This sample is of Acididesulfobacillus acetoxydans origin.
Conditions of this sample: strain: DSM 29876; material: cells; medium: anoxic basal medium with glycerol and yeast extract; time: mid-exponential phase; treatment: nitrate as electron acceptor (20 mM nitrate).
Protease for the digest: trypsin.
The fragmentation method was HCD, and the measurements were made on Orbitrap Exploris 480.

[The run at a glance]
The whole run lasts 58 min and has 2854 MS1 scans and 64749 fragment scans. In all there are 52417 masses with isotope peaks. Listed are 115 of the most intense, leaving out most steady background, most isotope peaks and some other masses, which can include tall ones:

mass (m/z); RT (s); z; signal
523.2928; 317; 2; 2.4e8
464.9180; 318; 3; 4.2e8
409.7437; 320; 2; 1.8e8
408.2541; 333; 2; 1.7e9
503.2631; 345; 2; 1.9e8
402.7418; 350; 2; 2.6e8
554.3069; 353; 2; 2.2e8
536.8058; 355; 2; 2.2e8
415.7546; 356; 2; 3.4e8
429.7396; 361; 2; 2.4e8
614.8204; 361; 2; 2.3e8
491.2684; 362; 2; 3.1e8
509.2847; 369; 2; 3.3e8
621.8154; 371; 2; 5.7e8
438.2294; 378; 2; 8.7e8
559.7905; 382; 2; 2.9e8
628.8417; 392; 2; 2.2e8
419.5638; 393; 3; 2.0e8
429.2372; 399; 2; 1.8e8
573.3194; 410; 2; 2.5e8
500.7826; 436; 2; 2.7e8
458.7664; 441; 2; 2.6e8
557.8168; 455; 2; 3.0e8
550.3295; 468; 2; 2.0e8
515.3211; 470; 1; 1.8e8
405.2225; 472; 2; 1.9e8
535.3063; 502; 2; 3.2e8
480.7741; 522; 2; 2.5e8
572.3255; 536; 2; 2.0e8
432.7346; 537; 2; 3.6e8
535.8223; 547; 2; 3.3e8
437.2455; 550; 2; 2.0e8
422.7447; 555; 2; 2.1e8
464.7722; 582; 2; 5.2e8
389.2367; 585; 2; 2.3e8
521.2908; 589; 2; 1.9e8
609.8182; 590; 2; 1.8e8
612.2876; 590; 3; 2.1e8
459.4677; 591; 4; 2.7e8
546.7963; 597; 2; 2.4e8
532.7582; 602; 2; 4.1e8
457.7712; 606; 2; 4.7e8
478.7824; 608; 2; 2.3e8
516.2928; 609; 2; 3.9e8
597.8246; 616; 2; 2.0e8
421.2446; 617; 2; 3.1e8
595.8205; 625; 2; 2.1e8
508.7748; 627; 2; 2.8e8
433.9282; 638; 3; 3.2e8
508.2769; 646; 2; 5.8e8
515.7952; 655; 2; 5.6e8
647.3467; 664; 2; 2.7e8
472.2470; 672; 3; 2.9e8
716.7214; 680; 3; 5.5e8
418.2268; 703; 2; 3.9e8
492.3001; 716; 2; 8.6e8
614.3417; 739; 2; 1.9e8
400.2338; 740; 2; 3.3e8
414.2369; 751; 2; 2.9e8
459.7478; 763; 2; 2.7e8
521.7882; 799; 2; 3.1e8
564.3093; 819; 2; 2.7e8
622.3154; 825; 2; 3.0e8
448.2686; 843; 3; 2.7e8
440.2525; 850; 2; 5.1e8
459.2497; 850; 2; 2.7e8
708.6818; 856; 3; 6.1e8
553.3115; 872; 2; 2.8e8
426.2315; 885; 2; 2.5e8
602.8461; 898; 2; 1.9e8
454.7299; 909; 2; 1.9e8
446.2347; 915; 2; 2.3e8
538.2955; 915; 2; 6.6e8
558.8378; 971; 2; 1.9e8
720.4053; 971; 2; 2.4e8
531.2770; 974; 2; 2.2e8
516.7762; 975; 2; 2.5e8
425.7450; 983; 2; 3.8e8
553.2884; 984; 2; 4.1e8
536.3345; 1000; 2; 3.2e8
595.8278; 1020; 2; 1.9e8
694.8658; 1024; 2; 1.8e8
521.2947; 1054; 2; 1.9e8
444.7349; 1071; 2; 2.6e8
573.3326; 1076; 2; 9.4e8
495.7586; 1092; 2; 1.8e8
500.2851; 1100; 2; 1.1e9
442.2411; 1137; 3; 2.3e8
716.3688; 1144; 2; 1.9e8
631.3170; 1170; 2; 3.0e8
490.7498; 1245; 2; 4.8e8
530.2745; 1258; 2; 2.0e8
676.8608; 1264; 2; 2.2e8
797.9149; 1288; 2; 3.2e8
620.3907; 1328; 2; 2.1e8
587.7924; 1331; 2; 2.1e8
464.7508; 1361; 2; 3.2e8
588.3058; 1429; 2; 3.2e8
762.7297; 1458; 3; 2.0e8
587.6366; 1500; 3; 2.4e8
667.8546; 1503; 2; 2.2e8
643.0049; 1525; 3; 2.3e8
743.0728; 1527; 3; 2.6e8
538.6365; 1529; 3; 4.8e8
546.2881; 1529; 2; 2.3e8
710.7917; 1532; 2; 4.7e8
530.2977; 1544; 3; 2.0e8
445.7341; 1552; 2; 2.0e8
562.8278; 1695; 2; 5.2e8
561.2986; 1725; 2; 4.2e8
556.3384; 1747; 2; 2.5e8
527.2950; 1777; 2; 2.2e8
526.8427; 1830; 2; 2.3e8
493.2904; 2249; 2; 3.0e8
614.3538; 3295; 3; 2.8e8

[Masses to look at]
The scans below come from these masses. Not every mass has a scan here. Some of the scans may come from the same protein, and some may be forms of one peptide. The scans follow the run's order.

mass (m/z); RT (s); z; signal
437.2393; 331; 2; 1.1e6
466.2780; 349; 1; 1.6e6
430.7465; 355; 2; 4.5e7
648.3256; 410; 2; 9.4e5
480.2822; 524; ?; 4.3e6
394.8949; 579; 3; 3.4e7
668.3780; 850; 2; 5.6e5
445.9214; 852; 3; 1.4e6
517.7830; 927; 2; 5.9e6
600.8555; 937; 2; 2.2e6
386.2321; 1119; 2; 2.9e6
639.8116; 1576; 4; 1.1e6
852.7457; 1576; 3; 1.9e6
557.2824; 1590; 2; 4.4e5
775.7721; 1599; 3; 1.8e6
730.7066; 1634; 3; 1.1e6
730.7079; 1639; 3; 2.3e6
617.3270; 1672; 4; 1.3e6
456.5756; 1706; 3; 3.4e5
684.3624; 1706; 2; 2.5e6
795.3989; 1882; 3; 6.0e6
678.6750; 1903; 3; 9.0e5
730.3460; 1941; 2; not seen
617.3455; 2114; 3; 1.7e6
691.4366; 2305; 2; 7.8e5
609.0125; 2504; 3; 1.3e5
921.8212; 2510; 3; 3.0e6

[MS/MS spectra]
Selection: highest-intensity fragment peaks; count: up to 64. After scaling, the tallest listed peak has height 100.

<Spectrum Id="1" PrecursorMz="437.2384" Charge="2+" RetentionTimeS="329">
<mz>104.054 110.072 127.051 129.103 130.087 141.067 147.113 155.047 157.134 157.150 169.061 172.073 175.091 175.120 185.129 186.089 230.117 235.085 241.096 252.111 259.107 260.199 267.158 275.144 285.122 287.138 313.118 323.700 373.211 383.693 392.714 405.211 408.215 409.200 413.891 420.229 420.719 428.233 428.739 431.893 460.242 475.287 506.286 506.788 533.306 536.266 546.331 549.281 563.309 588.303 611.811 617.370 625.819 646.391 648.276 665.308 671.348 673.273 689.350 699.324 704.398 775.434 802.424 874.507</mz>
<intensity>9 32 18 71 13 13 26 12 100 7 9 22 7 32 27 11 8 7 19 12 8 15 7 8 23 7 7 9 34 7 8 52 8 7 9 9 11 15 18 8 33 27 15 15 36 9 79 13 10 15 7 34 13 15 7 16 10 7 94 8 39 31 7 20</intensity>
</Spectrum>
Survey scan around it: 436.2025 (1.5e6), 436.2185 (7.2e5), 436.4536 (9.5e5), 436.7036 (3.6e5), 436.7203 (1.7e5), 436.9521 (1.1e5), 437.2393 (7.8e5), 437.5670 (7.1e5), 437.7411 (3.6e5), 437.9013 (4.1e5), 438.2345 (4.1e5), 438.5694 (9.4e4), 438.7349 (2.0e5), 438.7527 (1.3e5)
Suggested sequence: ALTQSPEK
Reliability: 99%
Fragment matches: y1 +K 147.113 | y3 +PE 373.211 | y4 +S 460.242 | y5 +Q 588.303 | y6 +T 689.350 | b2 +AL 185.129 | y1-H2O 129.103 | y1-NH3 130.087 | y7-H2O++ 392.714 | a2 157.134 | precursor-H2O++ 428.233
Looks chimeric with: ANNHVEIKTER, 3+, precursor 437.57. Ions: y1 175.120 | b2 186.089 | y3 405.211 | y4 533.306 | y5 646.391 | b6 665.308 | y6 775.434 | y7 874.507

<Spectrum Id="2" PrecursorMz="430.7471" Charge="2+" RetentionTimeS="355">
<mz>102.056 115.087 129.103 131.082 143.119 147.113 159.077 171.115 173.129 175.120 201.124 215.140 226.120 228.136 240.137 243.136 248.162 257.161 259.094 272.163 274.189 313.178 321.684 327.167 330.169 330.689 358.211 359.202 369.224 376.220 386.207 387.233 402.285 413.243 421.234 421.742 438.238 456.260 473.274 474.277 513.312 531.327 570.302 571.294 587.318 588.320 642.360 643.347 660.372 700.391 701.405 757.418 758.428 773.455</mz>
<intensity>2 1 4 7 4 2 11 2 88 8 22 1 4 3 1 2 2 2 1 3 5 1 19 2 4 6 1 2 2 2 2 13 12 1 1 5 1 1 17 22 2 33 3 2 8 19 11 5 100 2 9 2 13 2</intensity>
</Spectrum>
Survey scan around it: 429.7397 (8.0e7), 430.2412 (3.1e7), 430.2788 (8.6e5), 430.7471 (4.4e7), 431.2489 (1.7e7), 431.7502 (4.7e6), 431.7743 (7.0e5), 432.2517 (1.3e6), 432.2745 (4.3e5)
Suggested sequence: SLEEKVR
Reliability: 99%
Fragment matches: y1 +R 175.120 | y2 +V 274.189 | y3 +K 402.285 | y4 +E 531.327 | y5 +E 660.372 | y5++ 330.689 | y6 +L 773.455 | y6++ 387.233 | b2 +SL 201.124 | b3 +E 330.169 | y2-NH3 257.161 | y4-H2O 513.312 | y5-H2O 642.360 | y5-NH3 643.347 | y5-H2O++ 321.684 | a2 173.129 | precursor-H2O++ 421.742 | int(LE-CO) 215.140 | int(LE) 243.136 | int(EE) 259.094 | imm. E 102.056
Looks chimeric with: TGLNPQTK, 2+, precursor 429.74. Ions: y1 147.113 | b2 159.077 | y2 248.162 | b3 272.163 | y3 376.220 | b4 386.207 | y4 473.274 | y5 587.318

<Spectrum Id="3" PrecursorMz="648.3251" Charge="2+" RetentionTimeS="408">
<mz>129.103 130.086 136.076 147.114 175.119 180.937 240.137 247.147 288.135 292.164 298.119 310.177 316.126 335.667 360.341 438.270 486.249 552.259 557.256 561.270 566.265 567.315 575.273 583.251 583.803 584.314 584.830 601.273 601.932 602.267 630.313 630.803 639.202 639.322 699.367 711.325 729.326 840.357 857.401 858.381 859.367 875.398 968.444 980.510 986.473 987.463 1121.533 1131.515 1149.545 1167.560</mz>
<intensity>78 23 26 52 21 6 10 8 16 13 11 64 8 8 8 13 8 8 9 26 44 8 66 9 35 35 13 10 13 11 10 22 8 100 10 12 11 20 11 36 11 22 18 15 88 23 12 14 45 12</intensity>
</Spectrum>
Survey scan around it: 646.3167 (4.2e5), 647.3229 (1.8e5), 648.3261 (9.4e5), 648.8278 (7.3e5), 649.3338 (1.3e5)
Suggested sequence: EWERQEKYK
Reliability: 99%
Fragment matches: y1 +K 147.114 | y2 +Y 310.177 | y3 +K 438.270 | y4 +E 567.315 | y7 +ERQ 980.510 | y8++ +W 583.803 | b2 +EW 316.126 | b4 +ER 601.273 | b5 +Q 729.326 | b6 +E 858.381 | b7 +K 986.473 | b8 +Y 1149.545 | b8++ 575.273 | y1-H2O 129.103 | y1-NH3 130.086 | y2-H2O 292.164 | b2-H2O 298.119 | b4-H2O 583.251 | b5-H2O 711.325 | b6-H2O 840.357 | b7-H2O 968.444 | b8-H2O 1131.515 | b8-H2O++ 566.265 | a2 288.135 | precursor-H2O++ 639.322 | imm. Y 136.076

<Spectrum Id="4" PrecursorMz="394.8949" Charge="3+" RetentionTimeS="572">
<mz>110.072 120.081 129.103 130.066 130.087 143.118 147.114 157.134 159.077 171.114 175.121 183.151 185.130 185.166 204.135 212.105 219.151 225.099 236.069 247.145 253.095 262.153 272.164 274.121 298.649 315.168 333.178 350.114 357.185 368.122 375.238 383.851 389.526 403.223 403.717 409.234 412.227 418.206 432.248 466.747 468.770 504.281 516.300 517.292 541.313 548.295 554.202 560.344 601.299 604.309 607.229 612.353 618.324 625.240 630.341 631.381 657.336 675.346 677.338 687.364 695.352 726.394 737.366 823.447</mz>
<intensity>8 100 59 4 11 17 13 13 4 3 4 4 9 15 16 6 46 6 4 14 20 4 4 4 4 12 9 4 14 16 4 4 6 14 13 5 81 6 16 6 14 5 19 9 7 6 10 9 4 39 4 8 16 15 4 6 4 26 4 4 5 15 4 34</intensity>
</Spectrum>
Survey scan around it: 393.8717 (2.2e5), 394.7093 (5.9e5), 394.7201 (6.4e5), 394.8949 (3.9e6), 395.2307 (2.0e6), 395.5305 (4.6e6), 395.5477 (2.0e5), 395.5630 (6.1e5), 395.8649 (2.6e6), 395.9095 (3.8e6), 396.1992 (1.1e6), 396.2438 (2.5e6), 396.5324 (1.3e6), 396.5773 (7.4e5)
Suggested sequence: FVIPNAHKEK
Reliability: 99%
Fragment matches: y1 +K 147.114 | y4 +HKE 541.313 | y5 +A 612.353 | y6 +N 726.394 | y7 +P 823.447 | y7++ 412.227 | y8++ +I 468.770 | b2 +FV 247.145 | y1-H2O 129.103 | y1-NH3 130.087 | y4-H2O++ 262.153 | y7-H2O++ 403.223 | y7-NH3++ 403.717 | a2 219.151 | int(PN) 212.105 | int(PNAHK) 548.295 | int(PNAHKE) 677.338 | imm. H 110.072 | imm. F 120.081
Looks chimeric with: DHDWAKVEGK, 3+, precursor 395.53. Ions: y2 204.135 | b2 253.095 | y3 333.178 | b3 368.122 | y4 432.248 | b4 554.202 | y5 560.344 | b5 625.240 | y6 631.381

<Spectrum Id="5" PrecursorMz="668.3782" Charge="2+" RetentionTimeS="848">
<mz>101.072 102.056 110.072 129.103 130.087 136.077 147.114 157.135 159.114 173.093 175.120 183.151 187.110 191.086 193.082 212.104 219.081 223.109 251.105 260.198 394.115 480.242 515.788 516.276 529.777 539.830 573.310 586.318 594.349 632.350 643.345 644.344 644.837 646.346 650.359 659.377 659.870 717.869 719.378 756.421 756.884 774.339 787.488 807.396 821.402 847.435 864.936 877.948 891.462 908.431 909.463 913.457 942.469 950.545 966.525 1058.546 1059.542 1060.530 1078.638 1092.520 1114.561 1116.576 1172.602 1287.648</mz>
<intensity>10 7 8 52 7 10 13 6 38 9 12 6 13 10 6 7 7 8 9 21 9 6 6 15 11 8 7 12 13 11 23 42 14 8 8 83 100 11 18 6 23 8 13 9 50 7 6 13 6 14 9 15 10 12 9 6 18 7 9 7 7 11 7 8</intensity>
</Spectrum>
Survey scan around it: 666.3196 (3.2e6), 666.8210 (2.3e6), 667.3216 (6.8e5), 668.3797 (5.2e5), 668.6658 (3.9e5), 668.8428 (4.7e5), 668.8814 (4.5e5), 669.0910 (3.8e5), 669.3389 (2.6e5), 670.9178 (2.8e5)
Suggested sequence: QEKYKGGWVLK
Reliability: 99%
Fragment matches: y1 +K 147.114 | y2 +L 260.198 | y6 659.377 | y7 +K 787.488 | y8 +Y 950.545 | y9 +K 1078.638 | y9++ 539.830 | y1-H2O 129.103 | y1-NH3 130.087 | b8-H2O++ 480.242 | b9-H2O 1058.546 | b9-NH3 1059.542 | b9-H2O++ 529.777 | b10-NH3 1172.602 | b10-H2O++ 586.318 | a1 101.072 | precursor-NH3++ 659.870 | imm. E 102.056 | imm. Y 136.077

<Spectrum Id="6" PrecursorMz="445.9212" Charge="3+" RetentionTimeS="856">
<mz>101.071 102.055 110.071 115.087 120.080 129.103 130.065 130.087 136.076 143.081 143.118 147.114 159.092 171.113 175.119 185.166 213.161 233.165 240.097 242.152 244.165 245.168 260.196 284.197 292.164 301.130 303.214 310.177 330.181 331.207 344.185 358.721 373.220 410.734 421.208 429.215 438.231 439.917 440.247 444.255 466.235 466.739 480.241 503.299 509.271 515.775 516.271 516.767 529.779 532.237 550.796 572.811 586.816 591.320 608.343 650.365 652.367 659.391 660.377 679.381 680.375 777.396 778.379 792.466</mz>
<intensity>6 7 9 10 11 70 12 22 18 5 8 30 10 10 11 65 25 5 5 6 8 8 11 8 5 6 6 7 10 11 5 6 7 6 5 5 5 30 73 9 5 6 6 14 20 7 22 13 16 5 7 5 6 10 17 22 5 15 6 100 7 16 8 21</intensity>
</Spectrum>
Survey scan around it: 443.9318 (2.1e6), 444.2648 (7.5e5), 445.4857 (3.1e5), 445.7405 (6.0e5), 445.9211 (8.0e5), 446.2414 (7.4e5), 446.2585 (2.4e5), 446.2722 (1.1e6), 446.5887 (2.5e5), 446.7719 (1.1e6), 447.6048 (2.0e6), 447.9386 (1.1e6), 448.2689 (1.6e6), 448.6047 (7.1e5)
The same neutral mass as scan 5, at another charge and at about the same time. Shared peaks include that scan's y1, y2 and y6.
Suggested sequence: QEKYKGGWVLK
Reliability: 90%
Fragment matches: y1 +K 147.114 | y2 +L 260.196 | y6 659.391 | y1-H2O 129.103 | y1-NH3 130.087 | b2-H2O 240.097 | b4-NH3 532.237 | b5-H2O++ 330.181 | b8-H2O++ 480.241 | b9-H2O++ 529.779 | b10-NH3++ 586.816 | a1 101.071 | precursor-H2O+++ 439.917 | precursor-NH3+++ 440.247 | int(GGW) 301.130 | int(EKY) 421.208 | imm. E 102.055 | imm. Y 136.076 | imm. W 159.092
Looks chimeric with: VLAVAQYK, 2+, precursor 446.27. Ions: b2 213.161 | b3 284.197 | y2 310.177 | y3 438.231 | y4 509.271 | y5 608.343 | y6 679.381 | y7 792.466

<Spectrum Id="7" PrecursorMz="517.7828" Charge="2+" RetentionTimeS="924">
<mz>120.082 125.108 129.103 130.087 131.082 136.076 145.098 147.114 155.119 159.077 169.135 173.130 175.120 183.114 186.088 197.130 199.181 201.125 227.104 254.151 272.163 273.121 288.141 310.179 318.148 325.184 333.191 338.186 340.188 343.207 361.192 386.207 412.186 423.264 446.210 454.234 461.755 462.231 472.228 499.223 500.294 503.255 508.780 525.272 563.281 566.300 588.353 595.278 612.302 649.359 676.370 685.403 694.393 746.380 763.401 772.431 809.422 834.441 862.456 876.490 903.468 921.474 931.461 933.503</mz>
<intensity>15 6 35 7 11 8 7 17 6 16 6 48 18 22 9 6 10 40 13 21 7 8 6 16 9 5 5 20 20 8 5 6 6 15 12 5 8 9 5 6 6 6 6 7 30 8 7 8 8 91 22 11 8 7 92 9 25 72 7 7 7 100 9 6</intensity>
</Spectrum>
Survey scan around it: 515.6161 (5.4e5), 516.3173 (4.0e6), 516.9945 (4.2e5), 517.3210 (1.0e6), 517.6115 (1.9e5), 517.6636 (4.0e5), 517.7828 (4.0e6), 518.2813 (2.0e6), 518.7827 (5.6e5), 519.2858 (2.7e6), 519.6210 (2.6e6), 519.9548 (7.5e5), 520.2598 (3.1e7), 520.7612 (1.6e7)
Suggested sequence: LSANPELYK
Reliability: 99%
Fragment matches: y1 +K 147.114 | y2 +Y 310.179 | y3 +L 423.264 | y5 +PE 649.359 | y5++ 325.184 | y6 +N 763.401 | y7 +A 834.441 | y8 +S 921.474 | b2 +LS 201.125 | b3 +A 272.163 | b4 +N 386.207 | b6 +PE 612.302 | y1-H2O 129.103 | y1-NH3 130.087 | y6-NH3 746.380 | y8-H2O 903.468 | b2-H2O 183.114 | b3-H2O 254.151 | b6-NH3 595.278 | a2 173.130 | precursor-H2O++ 508.780 | int(AN) 186.088 | int(PE) 227.104 | int(SAN) 273.121 | int(PEL) 340.188 | int(ANPE) 412.186 | int(NPEL) 454.234 | int(PELY) 503.255 | imm. Y 136.076
Looks chimeric with: TGLSLTESAR, 2+, precursor 517.78. Ions: b2 159.077 | y1 175.120 | y3 333.191 | y4 462.231 | y5 563.281 | y6 676.370 | y8 876.490 | y9 933.503

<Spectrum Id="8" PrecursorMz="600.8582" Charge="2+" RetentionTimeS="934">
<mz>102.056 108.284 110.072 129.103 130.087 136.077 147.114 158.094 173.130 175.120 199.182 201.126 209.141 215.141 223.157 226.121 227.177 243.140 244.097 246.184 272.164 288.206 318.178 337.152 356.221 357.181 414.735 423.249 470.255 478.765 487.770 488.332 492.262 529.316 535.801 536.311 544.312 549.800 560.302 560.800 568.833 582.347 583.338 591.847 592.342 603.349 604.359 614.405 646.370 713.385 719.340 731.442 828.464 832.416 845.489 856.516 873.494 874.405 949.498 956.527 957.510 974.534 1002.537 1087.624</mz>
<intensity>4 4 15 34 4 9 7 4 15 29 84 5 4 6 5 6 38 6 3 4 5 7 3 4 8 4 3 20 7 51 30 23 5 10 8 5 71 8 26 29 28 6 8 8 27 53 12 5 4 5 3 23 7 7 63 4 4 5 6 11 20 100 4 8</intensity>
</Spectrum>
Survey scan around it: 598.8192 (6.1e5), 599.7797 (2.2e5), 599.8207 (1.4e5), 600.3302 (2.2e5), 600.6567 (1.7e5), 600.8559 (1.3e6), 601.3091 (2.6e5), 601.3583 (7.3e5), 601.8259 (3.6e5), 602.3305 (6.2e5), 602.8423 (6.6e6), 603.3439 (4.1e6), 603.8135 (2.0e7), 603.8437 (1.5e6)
Suggested sequence: LLENKDSLLR
Reliability: 99%
Fragment matches: y1 +R 175.120 | y2 +L 288.206 | y5 +DSL 603.349 | y6 +K 731.442 | y7 +N 845.489 | y7++ 423.249 | y8 +E 974.534 | y8++ 487.770 | y9 +L 1087.624 | y9++ 544.312 | b2 +LL 227.177 | b3 +E 356.221 | b6 +NKD 713.385 | y1-NH3 158.094 | y7-NH3 828.464 | y7-NH3++ 414.735 | y8-H2O 956.527 | y8-NH3 957.510 | y8-H2O++ 478.765 | y9-NH3++ 535.801 | a2 199.182 | precursor-H2O++ 591.847 | precursor-NH3++ 592.342 | int(SL-CO) 173.130 | int(SL) 201.126 | int(LEN) 357.181 | imm. E 102.056

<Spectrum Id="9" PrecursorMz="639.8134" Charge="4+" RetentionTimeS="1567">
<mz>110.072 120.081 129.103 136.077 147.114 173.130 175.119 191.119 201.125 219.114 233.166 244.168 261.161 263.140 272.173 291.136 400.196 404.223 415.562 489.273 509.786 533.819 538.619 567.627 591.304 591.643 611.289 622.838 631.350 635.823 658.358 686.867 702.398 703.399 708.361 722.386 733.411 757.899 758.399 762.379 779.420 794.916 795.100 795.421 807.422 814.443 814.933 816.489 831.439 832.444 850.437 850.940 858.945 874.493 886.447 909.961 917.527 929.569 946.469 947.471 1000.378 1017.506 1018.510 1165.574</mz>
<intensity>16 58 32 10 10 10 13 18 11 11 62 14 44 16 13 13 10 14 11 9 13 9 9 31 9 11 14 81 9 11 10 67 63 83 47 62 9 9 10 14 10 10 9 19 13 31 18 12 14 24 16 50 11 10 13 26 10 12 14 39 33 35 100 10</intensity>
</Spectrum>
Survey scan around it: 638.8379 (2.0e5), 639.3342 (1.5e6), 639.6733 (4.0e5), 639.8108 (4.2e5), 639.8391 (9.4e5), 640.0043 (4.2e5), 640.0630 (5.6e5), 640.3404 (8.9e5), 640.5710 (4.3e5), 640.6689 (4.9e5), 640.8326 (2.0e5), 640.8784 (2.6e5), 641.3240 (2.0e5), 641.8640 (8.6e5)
Suggested sequence: WGPNWEDDLAGAPETGKKDSNLR
Reliability: 90%
Fragment matches: y1 +R 175.119 | y4 +SNL 489.273 | y8 917.527 | y9++ +T 509.786 | y11++ +PE 622.838 | y11+++ 415.562 | y12++ +A 658.358 | y13++ +G 686.867 | y14++ +A 722.386 | b8 1000.378
Looks chimeric with: LFADEPGYLPR, 2+, precursor 639.33. Ions: b2 261.161 | y2 272.173 | y6 702.398 | y7 831.439 | y8 946.469 | y9 1017.506

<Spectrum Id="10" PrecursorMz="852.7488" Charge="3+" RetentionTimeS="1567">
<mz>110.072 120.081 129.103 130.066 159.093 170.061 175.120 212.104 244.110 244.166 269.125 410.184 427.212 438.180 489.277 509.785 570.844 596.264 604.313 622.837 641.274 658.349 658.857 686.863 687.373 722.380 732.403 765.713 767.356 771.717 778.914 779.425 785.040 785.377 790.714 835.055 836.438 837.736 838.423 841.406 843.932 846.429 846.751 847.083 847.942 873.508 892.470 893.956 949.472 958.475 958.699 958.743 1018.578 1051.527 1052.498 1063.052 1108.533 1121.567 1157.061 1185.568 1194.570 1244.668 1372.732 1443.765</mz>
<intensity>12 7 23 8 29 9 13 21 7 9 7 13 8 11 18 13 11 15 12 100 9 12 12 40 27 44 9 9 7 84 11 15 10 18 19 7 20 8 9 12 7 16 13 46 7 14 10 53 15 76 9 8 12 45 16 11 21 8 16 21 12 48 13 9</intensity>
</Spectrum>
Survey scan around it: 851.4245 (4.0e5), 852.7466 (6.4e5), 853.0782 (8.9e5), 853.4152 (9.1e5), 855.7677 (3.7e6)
Same neutral mass as scan 9, in a different charge state and at about the same time. Shared peaks include scan 9's y1, y4, y9++, y11++, y12++, y13++ and y14++.
Suggested sequence: WGPNWEDDLAGAPETGKKDSNLR
Reliability: 99%
Fragment matches: y1 +R 175.120 | y4 +SNL 489.277 | y5 +D 604.313 | y6 +K 732.403 | y9 +TGK 1018.578 | y9++ 509.785 | y11 +PE 1244.668 | y11++ 622.837 | y12++ +A 658.349 | y13 +G 1372.732 | y13++ 686.863 | y14 +A 1443.765 | y14++ 722.380 | y15++ +L 778.914 | y16++ +D 836.438 | y17++ +D 893.956 | y18++ +E 958.475 | y19++ +W 1051.527 | y20++ +N 1108.533 | y21++ +P 1157.061 | y21+++ 771.717 | y22++ +G 1185.568 | y22+++ 790.714 | b2 +WG 244.110 | b5 +PNW 641.274 | y18-H2O++ 949.472 | b4-NH3 438.180 | precursor-H2O+++ 846.751 | precursor-NH3+++ 847.083 | int(PN) 212.104 | int(GPN) 269.125 | imm. W 159.093 | y12++ M+1 658.857

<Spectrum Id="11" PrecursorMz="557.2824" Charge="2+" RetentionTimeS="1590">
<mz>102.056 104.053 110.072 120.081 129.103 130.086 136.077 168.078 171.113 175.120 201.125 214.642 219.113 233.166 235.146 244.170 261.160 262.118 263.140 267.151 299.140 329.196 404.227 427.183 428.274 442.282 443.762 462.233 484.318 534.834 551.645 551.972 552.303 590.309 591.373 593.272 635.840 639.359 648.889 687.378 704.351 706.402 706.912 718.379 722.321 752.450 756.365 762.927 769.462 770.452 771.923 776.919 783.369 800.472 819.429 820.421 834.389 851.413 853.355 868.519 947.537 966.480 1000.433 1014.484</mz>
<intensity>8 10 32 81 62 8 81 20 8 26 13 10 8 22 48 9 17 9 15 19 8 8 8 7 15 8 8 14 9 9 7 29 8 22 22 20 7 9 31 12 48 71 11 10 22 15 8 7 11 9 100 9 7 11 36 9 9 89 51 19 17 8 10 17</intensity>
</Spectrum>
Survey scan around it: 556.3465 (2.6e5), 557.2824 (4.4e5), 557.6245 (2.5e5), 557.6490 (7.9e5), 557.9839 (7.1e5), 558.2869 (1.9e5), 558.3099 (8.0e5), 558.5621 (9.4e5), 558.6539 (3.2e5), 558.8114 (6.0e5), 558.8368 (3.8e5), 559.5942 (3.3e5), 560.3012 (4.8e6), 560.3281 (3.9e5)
Suggested sequence: VYFNWQTR
Reliability: 99%
Fragment matches: y1 +R 175.120 | y3 +QT 404.227 | y4 +W 590.309 | y5 +N 704.351 | y6 +F 851.413 | y7 +Y 1014.484 | b2 +VY 263.140 | y6-NH3 834.389 | a2 235.146 | imm. F 120.081 | imm. Y 136.077

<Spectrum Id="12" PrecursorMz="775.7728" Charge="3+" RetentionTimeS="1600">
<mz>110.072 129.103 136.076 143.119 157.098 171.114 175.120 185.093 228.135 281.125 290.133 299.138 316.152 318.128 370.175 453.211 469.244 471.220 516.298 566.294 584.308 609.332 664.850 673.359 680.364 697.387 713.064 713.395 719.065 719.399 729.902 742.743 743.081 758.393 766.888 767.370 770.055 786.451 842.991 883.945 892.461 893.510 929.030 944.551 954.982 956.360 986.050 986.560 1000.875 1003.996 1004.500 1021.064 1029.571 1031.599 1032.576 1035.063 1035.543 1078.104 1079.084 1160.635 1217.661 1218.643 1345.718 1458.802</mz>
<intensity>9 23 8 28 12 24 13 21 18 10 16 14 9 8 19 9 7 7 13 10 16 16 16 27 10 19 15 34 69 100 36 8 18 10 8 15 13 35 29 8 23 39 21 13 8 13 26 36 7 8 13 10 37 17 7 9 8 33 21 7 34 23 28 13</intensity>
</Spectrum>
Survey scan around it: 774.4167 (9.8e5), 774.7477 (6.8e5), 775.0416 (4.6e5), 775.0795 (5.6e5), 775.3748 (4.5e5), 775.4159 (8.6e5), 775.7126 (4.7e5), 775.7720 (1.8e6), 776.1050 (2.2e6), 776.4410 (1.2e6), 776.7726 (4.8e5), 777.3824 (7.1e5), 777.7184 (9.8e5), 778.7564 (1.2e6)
Suggested sequence: VAPSNATLLIQGESGTGKELLAR
Reliability: 99%
Fragment matches: y1 +R 175.120 | y9 944.551 | y10 +S 1031.599 | y10++ 516.298 | y11 +E 1160.635 | y12 +G 1217.661 | y12++ 609.332 | y13 +Q 1345.718 | y13++ 673.359 | y14 +I 1458.802 | y14++ 729.902 | y15++ +L 786.451 | y16++ +L 842.991 | y17++ +T 893.510 | y18++ +A 929.030 | y19++ +N 986.050 | y20++ +S 1029.571 | y21++ +P 1078.104 | y21+++ 719.065 | y22+++ +A 742.743 | b2 +VA 171.114 | b5 +PSN 469.244 | y13-NH3++ 664.850 | y20-NH3++ 1021.064 | a2 143.119 | int(PS-CO) 157.098 | int(PS) 185.093 | int(PSN-H2O) 281.125 | int(PSN) 299.138 | int(APSN) 370.175 | int(PSNAT) 471.220 | int(PSNATL) 584.308 | y21+++ M+1 719.399 | y22+++ M+1 743.081 | y19++ M+1 986.560

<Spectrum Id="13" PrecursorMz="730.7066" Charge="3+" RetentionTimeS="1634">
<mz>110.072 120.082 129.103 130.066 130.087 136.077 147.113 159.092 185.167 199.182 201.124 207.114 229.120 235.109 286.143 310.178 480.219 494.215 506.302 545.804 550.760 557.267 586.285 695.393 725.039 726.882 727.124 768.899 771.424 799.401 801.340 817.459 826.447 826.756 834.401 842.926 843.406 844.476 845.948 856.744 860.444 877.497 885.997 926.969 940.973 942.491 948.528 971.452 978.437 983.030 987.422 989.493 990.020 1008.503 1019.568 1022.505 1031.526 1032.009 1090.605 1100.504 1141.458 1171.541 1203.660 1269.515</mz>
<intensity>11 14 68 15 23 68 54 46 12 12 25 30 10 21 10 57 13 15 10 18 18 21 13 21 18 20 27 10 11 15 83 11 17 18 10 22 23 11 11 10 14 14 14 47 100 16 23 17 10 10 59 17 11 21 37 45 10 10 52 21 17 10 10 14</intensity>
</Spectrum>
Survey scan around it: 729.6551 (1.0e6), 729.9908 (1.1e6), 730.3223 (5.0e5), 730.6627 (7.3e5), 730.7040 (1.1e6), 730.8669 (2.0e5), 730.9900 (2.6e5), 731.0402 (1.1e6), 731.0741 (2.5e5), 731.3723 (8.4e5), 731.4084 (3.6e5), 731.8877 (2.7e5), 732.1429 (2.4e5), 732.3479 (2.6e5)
Suggested sequence: RDGLDEDWLAAAQRSPVYK
Reliability: 99%
Fragment matches: y1 +K 147.113 | y2 +Y 310.178 | y4 +PV 506.302 | y7 +QRS 877.497 | y8 +A 948.528 | y9 +A 1019.568 | y10 +A 1090.605 | y10++ 545.804 | y12++ +WL 695.393 | b5 557.267 | b7 +ED 801.340 | b8 +W 987.422 | b8++ 494.215 | b9 +L 1100.504 | b9++ 550.760 | b10 +A 1171.541 | b10++ 586.285 | b14++ 799.401 | b17++ +SPV 940.973 | b18++ +Y 1022.505 | y1-H2O 129.103 | y1-NH3 130.087 | y18-H2O++ 1008.503 | b15-NH3++ 834.401 | precursor-NH3+++ 725.039 | int(LD-CO) 201.124 | int(LD) 229.120 | int(DGL) 286.143 | imm. Y 136.077 | imm. W 159.092

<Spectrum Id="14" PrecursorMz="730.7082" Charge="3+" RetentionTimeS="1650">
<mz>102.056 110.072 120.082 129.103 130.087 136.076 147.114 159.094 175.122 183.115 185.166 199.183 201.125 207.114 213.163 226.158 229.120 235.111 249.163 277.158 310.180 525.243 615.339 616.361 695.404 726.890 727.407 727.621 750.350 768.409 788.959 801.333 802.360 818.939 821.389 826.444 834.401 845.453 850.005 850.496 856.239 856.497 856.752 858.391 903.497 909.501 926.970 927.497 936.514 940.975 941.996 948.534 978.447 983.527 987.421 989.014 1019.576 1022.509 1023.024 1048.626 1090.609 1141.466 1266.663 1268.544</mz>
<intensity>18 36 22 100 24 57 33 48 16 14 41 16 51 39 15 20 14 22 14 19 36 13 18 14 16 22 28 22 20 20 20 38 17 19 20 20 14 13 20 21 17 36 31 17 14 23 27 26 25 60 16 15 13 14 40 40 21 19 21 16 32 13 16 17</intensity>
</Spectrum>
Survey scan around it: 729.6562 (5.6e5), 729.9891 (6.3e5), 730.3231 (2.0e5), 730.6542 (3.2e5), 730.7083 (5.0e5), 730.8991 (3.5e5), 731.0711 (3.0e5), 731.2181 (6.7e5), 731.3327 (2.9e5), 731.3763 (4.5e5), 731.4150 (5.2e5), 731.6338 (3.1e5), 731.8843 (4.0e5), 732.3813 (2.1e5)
Same precursor as scan 13 and at about the same time. Recurring here: that scan's b17++, b18++, y1, y2, y8, y9, y10 and y12++.
Suggested sequence: RDGLDEDWLAAAQRSPVYK
Reliability: 90%
Fragment matches: y1 +K 147.114 | y2 +Y 310.180 | y8 948.534 | y9 +A 1019.576 | y10 +A 1090.609 | y12++ +WL 695.404 | b7 801.333 | b8 +W 987.421 | b17++ 940.975 | b18++ +Y 1022.509 | y1-H2O 129.103 | y1-NH3 130.087 | b15-NH3++ 834.401 | imm. E 102.056 | imm. Y 136.076 | imm. W 159.094

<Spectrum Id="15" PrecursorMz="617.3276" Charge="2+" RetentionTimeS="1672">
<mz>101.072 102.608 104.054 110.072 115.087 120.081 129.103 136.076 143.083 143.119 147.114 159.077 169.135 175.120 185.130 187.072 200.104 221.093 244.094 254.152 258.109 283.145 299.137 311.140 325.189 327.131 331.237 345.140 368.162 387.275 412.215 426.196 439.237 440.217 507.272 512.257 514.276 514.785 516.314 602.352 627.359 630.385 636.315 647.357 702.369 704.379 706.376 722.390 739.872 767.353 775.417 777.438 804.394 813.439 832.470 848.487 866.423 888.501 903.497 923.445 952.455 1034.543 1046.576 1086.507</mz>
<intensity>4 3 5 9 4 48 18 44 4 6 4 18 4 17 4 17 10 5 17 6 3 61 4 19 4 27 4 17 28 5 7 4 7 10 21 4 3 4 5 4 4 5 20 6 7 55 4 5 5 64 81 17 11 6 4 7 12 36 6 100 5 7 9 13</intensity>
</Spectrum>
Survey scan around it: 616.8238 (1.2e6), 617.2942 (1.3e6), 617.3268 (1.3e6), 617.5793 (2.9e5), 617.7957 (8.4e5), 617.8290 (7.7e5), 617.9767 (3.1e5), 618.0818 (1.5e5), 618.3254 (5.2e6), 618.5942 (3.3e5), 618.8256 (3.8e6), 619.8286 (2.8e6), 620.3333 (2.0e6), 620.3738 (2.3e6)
Suggested sequence: DAGTIAGMEVLR as its M+1 isotope
Reliability: 90%
Fragment matches: y1 +R 175.120 | y3 +VL 387.275 | y4 +E 516.314 | y5 +M 647.357 | y6 +G 704.379 | y7 +A 775.417 | y8 +I 888.501 | y10 +GT 1046.576 | b2 +DA 187.072 | b3 +G 244.094 | b4 +T 345.140 | y10-H2O++ 514.785 | b4-H2O 327.131 | b5-H2O 440.217 | a2 159.077 | imm. M 104.054
Looks chimeric with: FYGVMEGQFR, 2+, precursor 617.29. Ions: b2 311.140 | b3 368.162 | y4 507.272 | y5 636.315 | y6 767.353 | y7 866.423 | y8 923.445 | y9 1086.507

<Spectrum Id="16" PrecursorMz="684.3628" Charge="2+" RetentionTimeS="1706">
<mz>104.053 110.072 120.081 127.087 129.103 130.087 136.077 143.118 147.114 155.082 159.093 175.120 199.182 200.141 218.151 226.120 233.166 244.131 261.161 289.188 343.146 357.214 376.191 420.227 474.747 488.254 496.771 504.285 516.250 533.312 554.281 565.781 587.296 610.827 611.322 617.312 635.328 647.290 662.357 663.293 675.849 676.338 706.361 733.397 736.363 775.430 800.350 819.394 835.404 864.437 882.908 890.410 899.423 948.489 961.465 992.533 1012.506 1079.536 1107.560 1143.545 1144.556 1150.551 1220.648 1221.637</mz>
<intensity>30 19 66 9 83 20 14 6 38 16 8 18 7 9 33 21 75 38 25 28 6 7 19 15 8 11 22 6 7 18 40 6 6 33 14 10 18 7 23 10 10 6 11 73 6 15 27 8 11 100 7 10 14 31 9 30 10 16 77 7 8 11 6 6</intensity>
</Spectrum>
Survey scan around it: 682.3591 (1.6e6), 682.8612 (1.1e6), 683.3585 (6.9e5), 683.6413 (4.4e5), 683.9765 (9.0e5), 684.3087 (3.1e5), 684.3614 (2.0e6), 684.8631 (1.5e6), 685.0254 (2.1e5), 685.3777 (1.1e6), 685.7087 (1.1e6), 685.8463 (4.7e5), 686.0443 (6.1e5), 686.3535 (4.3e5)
Suggested sequence: FLDKMAELMAAK
Reliability: 99%
Fragment matches: y1 +K 147.114 | y2 +A 218.151 | y3 +A 289.188 | y4 +M 420.227 | y5 +L 533.312 | y6 +E 662.357 | y7 +A 733.397 | y8 +M 864.437 | y9 +K 992.533 | y9++ 496.771 | y10 +D 1107.560 | y10++ 554.281 | y11 +L 1220.648 | y11++ 610.827 | b2 +FL 261.161 | b3 +D 376.191 | b4 +K 504.285 | b5 +M 635.328 | b6 +A 706.361 | b7 +E 835.404 | b8 +L 948.489 | b8++ 474.747 | b9 +M 1079.536 | b10 +A 1150.551 | y1-H2O 129.103 | y1-NH3 130.087 | y2-H2O 200.141 | y9-NH3++ 488.254 | b5-H2O 617.312 | a2 233.166 | precursor-NH3++ 675.849 | int(DK) 244.131 | int(LDK) 357.214 | imm. M 104.053 | imm. F 120.081

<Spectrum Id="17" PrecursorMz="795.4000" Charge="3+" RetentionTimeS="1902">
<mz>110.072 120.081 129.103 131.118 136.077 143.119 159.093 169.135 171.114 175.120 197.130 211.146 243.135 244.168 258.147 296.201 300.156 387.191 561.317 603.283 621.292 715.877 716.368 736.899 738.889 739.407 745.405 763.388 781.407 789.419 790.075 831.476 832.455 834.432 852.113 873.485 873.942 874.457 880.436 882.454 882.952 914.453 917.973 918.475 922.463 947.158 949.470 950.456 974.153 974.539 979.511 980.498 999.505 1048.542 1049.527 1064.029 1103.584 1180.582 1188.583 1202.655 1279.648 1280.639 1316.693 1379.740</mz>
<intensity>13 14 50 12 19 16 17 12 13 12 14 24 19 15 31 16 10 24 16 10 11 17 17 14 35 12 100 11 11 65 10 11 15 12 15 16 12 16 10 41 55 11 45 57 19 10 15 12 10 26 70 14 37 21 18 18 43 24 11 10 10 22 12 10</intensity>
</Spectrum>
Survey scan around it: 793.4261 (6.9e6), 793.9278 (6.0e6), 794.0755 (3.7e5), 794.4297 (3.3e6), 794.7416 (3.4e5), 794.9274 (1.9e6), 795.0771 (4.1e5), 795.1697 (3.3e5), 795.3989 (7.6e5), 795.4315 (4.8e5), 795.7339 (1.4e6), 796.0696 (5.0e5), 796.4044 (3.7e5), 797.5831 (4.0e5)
Suggested sequence: SGLEYAWFNNVETKPGVGYPR
Reliability: 99%
Fragment matches: y1 +R 175.120 | y7 745.405 | y8 +K 873.485 | y9 +T 974.539 | y10 +E 1103.584 | y11 +V 1202.655 | y12 +N 1316.693 | y13++ +N 715.877 | y14++ +F 789.419 | y15++ +W 882.454 | y16++ +A 917.973 | y17++ +Y 999.505 | y18++ +E 1064.029 | b3 +SGL 258.147 | b4 +E 387.191 | b6 +YA 621.292 | y15-NH3++ 873.942 | b6-H2O 603.283 | int(GL-CO) 143.119 | int(GL) 171.114 | int(LE) 243.135 | int(GLE) 300.156 | imm. F 120.081 | imm. Y 136.077 | imm. W 159.093 | y15++ M+1 882.952 | y16++ M+1 918.475

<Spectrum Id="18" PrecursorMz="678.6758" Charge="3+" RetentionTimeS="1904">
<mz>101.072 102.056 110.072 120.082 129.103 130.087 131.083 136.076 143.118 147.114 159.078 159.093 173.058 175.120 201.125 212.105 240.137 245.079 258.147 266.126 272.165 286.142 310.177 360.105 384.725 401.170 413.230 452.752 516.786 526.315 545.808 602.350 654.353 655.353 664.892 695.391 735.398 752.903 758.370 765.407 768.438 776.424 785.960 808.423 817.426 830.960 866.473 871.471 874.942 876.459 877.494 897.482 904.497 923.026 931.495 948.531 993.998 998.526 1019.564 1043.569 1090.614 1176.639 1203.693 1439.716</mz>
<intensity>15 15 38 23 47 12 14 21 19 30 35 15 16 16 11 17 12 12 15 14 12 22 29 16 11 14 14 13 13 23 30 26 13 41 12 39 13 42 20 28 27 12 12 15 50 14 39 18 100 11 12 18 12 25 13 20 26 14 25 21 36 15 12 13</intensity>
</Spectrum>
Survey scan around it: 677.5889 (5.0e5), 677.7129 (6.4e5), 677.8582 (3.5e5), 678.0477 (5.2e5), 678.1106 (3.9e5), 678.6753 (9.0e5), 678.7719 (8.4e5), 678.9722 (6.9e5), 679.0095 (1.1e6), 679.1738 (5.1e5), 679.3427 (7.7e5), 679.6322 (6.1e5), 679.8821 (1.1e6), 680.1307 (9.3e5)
Against scan 13, the neutral mass is about 156.09 Da lighter. The peaks in common include that scan's y1, y2, y7, y8, y9, y10, y10++ and y12++. Moved by the same mass: scan 13's b5 to 401.170 (b4 here).
Suggested sequence: DGLDEDWLAAAQRSPVYK
Reliability: 99%
Fragment matches: y1 +K 147.114 | y2 +Y 310.177 | y7 877.494 | y8 +A 948.531 | y9 +A 1019.564 | y10 +A 1090.614 | y10++ 545.808 | y11 +L 1203.693 | y11++ 602.350 | y12++ +W 695.391 | y13++ +D 752.903 | y14++ +E 817.426 | y15++ +D 874.942 | b2 +DG 173.058 | b3 +L 286.142 | b4 +D 401.170 | y1-H2O 129.103 | y1-NH3 130.087 | y14-H2O++ 808.423 | a3 258.147 | int(DE) 245.079 | int(DED) 360.105 | imm. Q 101.072 | imm. E 102.056 | imm. Y 136.076 | imm. W 159.093
Looks chimeric with: SALPNSEILIHQPLIGGHGLSGQATEIEIHTR, 5+, precursor 678.57. Ions: b2 159.078 | y1 175.120 | b3 272.165 | y3 413.230 | y4 526.315 | y5 655.353 | y6 768.438 | y7 897.482

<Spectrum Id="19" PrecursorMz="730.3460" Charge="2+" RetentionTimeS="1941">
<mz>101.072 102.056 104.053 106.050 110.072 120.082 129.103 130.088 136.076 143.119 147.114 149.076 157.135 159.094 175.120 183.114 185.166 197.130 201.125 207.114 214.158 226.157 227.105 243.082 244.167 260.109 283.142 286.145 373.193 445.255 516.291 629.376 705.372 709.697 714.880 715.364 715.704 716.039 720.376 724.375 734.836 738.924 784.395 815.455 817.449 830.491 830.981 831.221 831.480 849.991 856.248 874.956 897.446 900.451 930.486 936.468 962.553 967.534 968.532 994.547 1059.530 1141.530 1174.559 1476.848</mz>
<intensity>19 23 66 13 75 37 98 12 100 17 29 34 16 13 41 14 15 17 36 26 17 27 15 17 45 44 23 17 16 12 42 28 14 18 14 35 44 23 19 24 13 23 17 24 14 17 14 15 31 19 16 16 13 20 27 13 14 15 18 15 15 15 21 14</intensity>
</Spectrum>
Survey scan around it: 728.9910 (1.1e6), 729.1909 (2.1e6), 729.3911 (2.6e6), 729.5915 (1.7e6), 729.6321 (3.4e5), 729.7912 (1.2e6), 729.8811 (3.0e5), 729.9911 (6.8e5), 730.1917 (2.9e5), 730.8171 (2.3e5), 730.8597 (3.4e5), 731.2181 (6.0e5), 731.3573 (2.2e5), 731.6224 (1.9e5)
Relative to scan 18, the neutral mass is about 574.33 Da lighter. The peaks in common include scan 18's b3. Shifted by that mass: scan 18's y10 to 516.291 (y5 here), y11 to 629.376 (y6 here).
Suggested sequence: DGLDEDWLAAAQR
Reliability: 90%
Fragment matches: y1 +R 175.120 | y4 +AAQ 445.255 | y5 +A 516.291 | y6 +L 629.376 | y7 +W 815.455 | y8 +D 930.486 | y9 +E 1059.530 | y10 +D 1174.559 | b3 +DGL 286.145 | imm. Q 101.072 | imm. E 102.056 | imm. W 159.094

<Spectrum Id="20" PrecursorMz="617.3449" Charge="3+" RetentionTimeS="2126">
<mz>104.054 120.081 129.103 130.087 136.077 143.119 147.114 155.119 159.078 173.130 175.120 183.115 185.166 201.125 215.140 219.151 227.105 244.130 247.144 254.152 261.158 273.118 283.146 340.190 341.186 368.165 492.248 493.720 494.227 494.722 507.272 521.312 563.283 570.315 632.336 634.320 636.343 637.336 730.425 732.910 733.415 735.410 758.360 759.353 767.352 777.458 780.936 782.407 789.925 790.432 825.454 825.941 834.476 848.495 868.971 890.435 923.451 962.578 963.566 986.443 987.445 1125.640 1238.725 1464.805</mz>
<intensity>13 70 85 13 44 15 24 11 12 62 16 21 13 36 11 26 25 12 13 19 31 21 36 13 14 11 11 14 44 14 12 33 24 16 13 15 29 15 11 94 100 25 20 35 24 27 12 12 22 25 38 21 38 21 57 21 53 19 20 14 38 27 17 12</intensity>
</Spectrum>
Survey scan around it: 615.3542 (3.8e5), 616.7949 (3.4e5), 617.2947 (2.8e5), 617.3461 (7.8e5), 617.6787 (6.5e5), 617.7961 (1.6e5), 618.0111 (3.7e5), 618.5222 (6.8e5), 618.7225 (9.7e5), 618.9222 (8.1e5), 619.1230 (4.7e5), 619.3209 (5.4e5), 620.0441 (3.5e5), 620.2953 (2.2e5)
Relative to scan 7, the neutral mass is about 815.46 Da heavier. Recurring here: that scan's b2 and y1. Shifted by that mass, divided by the ion's charge: scan 7's y2 to 1125.640 (y9 here), y3 to 1238.725 (y10 here), y5 to 1464.805 (y12 here), y5++ to 732.910 (y12++ here).
Suggested sequence: LSANPELYKVVDFLNK
Reliability: 99%
Fragment matches: y1 +K 147.114 | y2 +N 261.158 | y4 +FL 521.312 | y5 +D 636.343 | y6 +V 735.410 | y7 +V 834.476 | y8 +K 962.578 | y9 +Y 1125.640 | y10 +L 1238.725 | y12 +PE 1464.805 | y12++ 732.910 | y14++ +AN 825.454 | y15++ +S 868.971 | b2 +LS 201.125 | y1-H2O 129.103 | y1-NH3 130.087 | y2-NH3 244.130 | y13-H2O++ 780.936 | b2-H2O 183.115 | b3-H2O 254.152 | a2 173.130 | int(SA) 159.078 | int(PE) 227.105 | int(PEL) 340.190 | int(PELYKV) 730.425 | imm. F 120.081 | imm. Y 136.077 | y12++ M+1 733.415

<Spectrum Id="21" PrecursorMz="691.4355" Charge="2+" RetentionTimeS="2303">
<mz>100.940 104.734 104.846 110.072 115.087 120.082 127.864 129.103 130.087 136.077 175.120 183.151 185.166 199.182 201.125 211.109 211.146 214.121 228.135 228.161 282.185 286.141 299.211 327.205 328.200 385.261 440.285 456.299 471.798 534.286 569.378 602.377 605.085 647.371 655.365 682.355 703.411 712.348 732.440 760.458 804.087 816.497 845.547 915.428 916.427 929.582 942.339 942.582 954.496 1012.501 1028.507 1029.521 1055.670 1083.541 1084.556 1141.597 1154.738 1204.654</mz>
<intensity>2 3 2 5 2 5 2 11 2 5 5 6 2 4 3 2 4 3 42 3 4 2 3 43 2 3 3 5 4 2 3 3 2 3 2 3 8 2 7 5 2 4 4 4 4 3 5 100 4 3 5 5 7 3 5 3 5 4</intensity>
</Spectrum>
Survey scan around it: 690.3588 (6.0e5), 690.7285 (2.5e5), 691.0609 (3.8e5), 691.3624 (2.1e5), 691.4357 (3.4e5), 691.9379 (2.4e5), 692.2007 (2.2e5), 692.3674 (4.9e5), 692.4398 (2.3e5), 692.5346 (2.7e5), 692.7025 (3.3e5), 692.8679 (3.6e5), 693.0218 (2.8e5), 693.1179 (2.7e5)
Suggested sequence: LNVIPLYIAPLR
Reliability: 99%
Fragment matches: y1 +R 175.120 | y3 +PL 385.261 | y4 +A 456.299 | y5 +I 569.378 | y6 +Y 732.440 | y7 +L 845.547 | y8 +P 942.582 | y8++ 471.798 | y9 +I 1055.670 | y10 +V 1154.738 | b2 +LN 228.135 | b3 +V 327.205 | b4 +I 440.285 | b2-NH3 211.109 | a3 299.211 | int(IP-CO) 183.151 | int(IP) 211.146 | int(NV) 214.121 | int(IAP) 282.185 | imm. Y 136.077
Looks chimeric with: DDLTRDQALLLLTDLAKR, 3+, precursor 690.73. Ions: y6 703.411 | y7 816.497 | b8 915.428 | y8 929.582 | b9 1028.507 | b10 1141.597

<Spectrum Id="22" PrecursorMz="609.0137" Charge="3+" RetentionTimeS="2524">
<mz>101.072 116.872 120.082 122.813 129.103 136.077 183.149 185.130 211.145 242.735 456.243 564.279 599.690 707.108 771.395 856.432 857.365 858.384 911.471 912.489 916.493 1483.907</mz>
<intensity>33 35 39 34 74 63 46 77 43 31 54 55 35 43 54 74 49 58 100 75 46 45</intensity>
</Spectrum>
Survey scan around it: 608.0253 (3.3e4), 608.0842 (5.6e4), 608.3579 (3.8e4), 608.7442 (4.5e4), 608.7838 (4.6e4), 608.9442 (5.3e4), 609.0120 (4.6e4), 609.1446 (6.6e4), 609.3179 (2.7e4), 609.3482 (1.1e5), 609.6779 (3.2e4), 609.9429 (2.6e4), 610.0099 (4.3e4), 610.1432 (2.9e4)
Suggested sequence: LAVEFGLALPLHPEYR
Reliability: 90%
Fragment matches: y4 564.279 | y7 +PLH 911.471 | y7++ 456.243 | y13++ 771.395 | b2 +LA 185.130 | imm. F 120.082 | imm. Y 136.077

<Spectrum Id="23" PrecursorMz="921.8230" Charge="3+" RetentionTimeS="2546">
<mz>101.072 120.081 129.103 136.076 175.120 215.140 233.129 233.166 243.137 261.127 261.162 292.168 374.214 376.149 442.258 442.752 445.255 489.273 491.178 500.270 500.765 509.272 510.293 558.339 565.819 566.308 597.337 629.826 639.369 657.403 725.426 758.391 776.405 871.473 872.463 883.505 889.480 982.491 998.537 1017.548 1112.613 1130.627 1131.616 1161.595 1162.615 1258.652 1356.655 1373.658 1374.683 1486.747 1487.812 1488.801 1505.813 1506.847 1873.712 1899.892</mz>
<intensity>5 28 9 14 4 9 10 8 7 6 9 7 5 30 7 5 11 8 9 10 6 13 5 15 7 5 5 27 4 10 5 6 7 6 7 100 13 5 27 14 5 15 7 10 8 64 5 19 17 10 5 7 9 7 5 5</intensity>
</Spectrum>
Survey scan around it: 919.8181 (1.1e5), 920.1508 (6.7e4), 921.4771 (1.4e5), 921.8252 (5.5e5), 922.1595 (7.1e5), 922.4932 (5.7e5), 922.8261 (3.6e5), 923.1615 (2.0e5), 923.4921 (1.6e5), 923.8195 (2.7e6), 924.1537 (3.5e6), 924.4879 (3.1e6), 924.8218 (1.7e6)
Suggested sequence: ELYKNQLQLFLDPYDPEVLAQAR
Reliability: 99%
Fragment matches: y1 +R 175.120 | y3 +QA 374.214 | y4 +A 445.255 | y5 +L 558.339 | y6 +V 657.403 | y8 +PE 883.505 | y8++ 442.258 | y9 +D 998.537 | y10 +Y 1161.595 | y11 +P 1258.652 | y11++ 629.826 | y12 +D 1373.658 | y13 +L 1486.747 | b2 +EL 243.137 | b6 776.405 | b7 +L 889.480 | b8 +Q 1017.548 | b8++ 509.272 | b9 +L 1130.627 | b9++ 565.819 | b12 +FLD 1505.813 | y12-NH3 1356.655 | b6-H2O 758.391 | b7-H2O 871.473 | b7-NH3 872.463 | b8-H2O++ 500.270 | b8-NH3++ 500.765 | b9-H2O 1112.613 | b12-H2O 1487.812 | b12-NH3 1488.801 | a2 215.140 | int(PY-CO) 233.129 | int(LF-CO) 233.166 | int(PY) 261.127 | int(LF) 261.162 | int(YK) 292.168 | int(LFLD) 489.273 | int(DPYD) 491.178 | int(PEVLA) 510.293 | imm. Q 101.072 | imm. F 120.081 | imm. Y 136.076

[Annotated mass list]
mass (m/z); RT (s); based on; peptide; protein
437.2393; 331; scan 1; ALTQSPEK; Nitrate reductase (A0A8S0VWC2)
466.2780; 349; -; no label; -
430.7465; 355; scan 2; SLEEKVR; Nitrate reductase (A0A8S0VWC2)
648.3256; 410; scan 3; EWERQEKYK; Nitrate reductase (A0A8S0VWC2)
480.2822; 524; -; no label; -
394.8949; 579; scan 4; FVIPNAHKEK; Nitrate reductase (A0A8S0VWC2)
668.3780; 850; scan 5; QEKYKGGWVLK; Nitrate reductase (A0A8S0VWC2)
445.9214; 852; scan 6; QEKYKGGWVLK; Nitrate reductase (A0A8S0VWC2)
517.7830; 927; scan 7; LSANPELYK; DUF4264 domain-containing protein (A0A8S0VWV7)
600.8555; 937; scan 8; LLENKDSLLR; RNA polymerase sigma factor 54 interaction domain protein (A0A8S0W9Y9)
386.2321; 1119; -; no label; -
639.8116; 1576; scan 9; WGPNWEDDLAGAPETGKKDSNLR; Nitrate reductase (A0A8S0VWC2)
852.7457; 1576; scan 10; WGPNWEDDLAGAPETGKKDSNLR; Nitrate reductase (A0A8S0VWC2)
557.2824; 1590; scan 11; VYFNWQTR; Nitrate reductase (A0A8S0VWC2)
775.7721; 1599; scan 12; VAPSNATLLIQGESGTGKELLAR; RNA polymerase sigma factor 54 interaction domain protein (A0A8S0W9Y9)
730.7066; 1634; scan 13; RDGLDEDWLAAAQRSPVYK; Nitrate reductase (A0A8S0VWC2)
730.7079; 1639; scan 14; RDGLDEDWLAAAQRSPVYK; Nitrate reductase (A0A8S0VWC2)
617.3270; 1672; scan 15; DAGTIAGMEVLR as its M+1 isotope; dnaK
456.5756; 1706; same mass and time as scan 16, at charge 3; FLDKMAELMAAK; RNA polymerase sigma factor 54 interaction domain protein (A0A8S0W9Y9)
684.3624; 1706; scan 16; FLDKMAELMAAK; RNA polymerase sigma factor 54 interaction domain protein (A0A8S0W9Y9)
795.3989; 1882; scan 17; SGLEYAWFNNVETKPGVGYPR; Nitrate reductase (A0A8S0VWC2)
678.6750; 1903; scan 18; DGLDEDWLAAAQRSPVYK; Nitrate reductase (A0A8S0VWC2)
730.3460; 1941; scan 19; DGLDEDWLAAAQR; Nitrate reductase (A0A8S0VWC2)
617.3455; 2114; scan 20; LSANPELYKVVDFLNK; DUF4264 domain-containing protein (A0A8S0VWV7)
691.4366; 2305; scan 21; LNVIPLYIAPLR; RNA polymerase sigma factor 54 interaction domain protein (A0A8S0W9Y9)
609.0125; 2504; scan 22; LAVEFGLALPLHPEYR; Nitrate reductase (A0A8S0VWC2)
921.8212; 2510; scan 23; ELYKNQLQLFLDPYDPEVLAQAR; Nitrate reductase (A0A8S0VWC2)

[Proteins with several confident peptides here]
- Scans 1, 2, 3, 4, 5, 6, 9, 10, 11, 13, 14, 17, 18, 19, 22 and 23: 13 peptides of Nitrate reductase (DEACI_1356, A0A8S0VWC2). These scans cover residues 34-69, 110-117, 138-167, 230-237, 289-346 and 456-465 of its 481 residues.
- Scans 7 and 20: 2 peptides of DUF4264 domain-containing protein (DEACI_1937, A0A8S0VWV7). These scans cover residues 25-40 of its 66 residues.
- Scans 8, 12, 16 and 21: 4 peptides of RNA polymerase sigma factor 54 interaction domain protein (DEACI_0291, A0A8S0W9Y9). These scans cover residues 119-140, 292-314 and 437-448 of its 589 residues.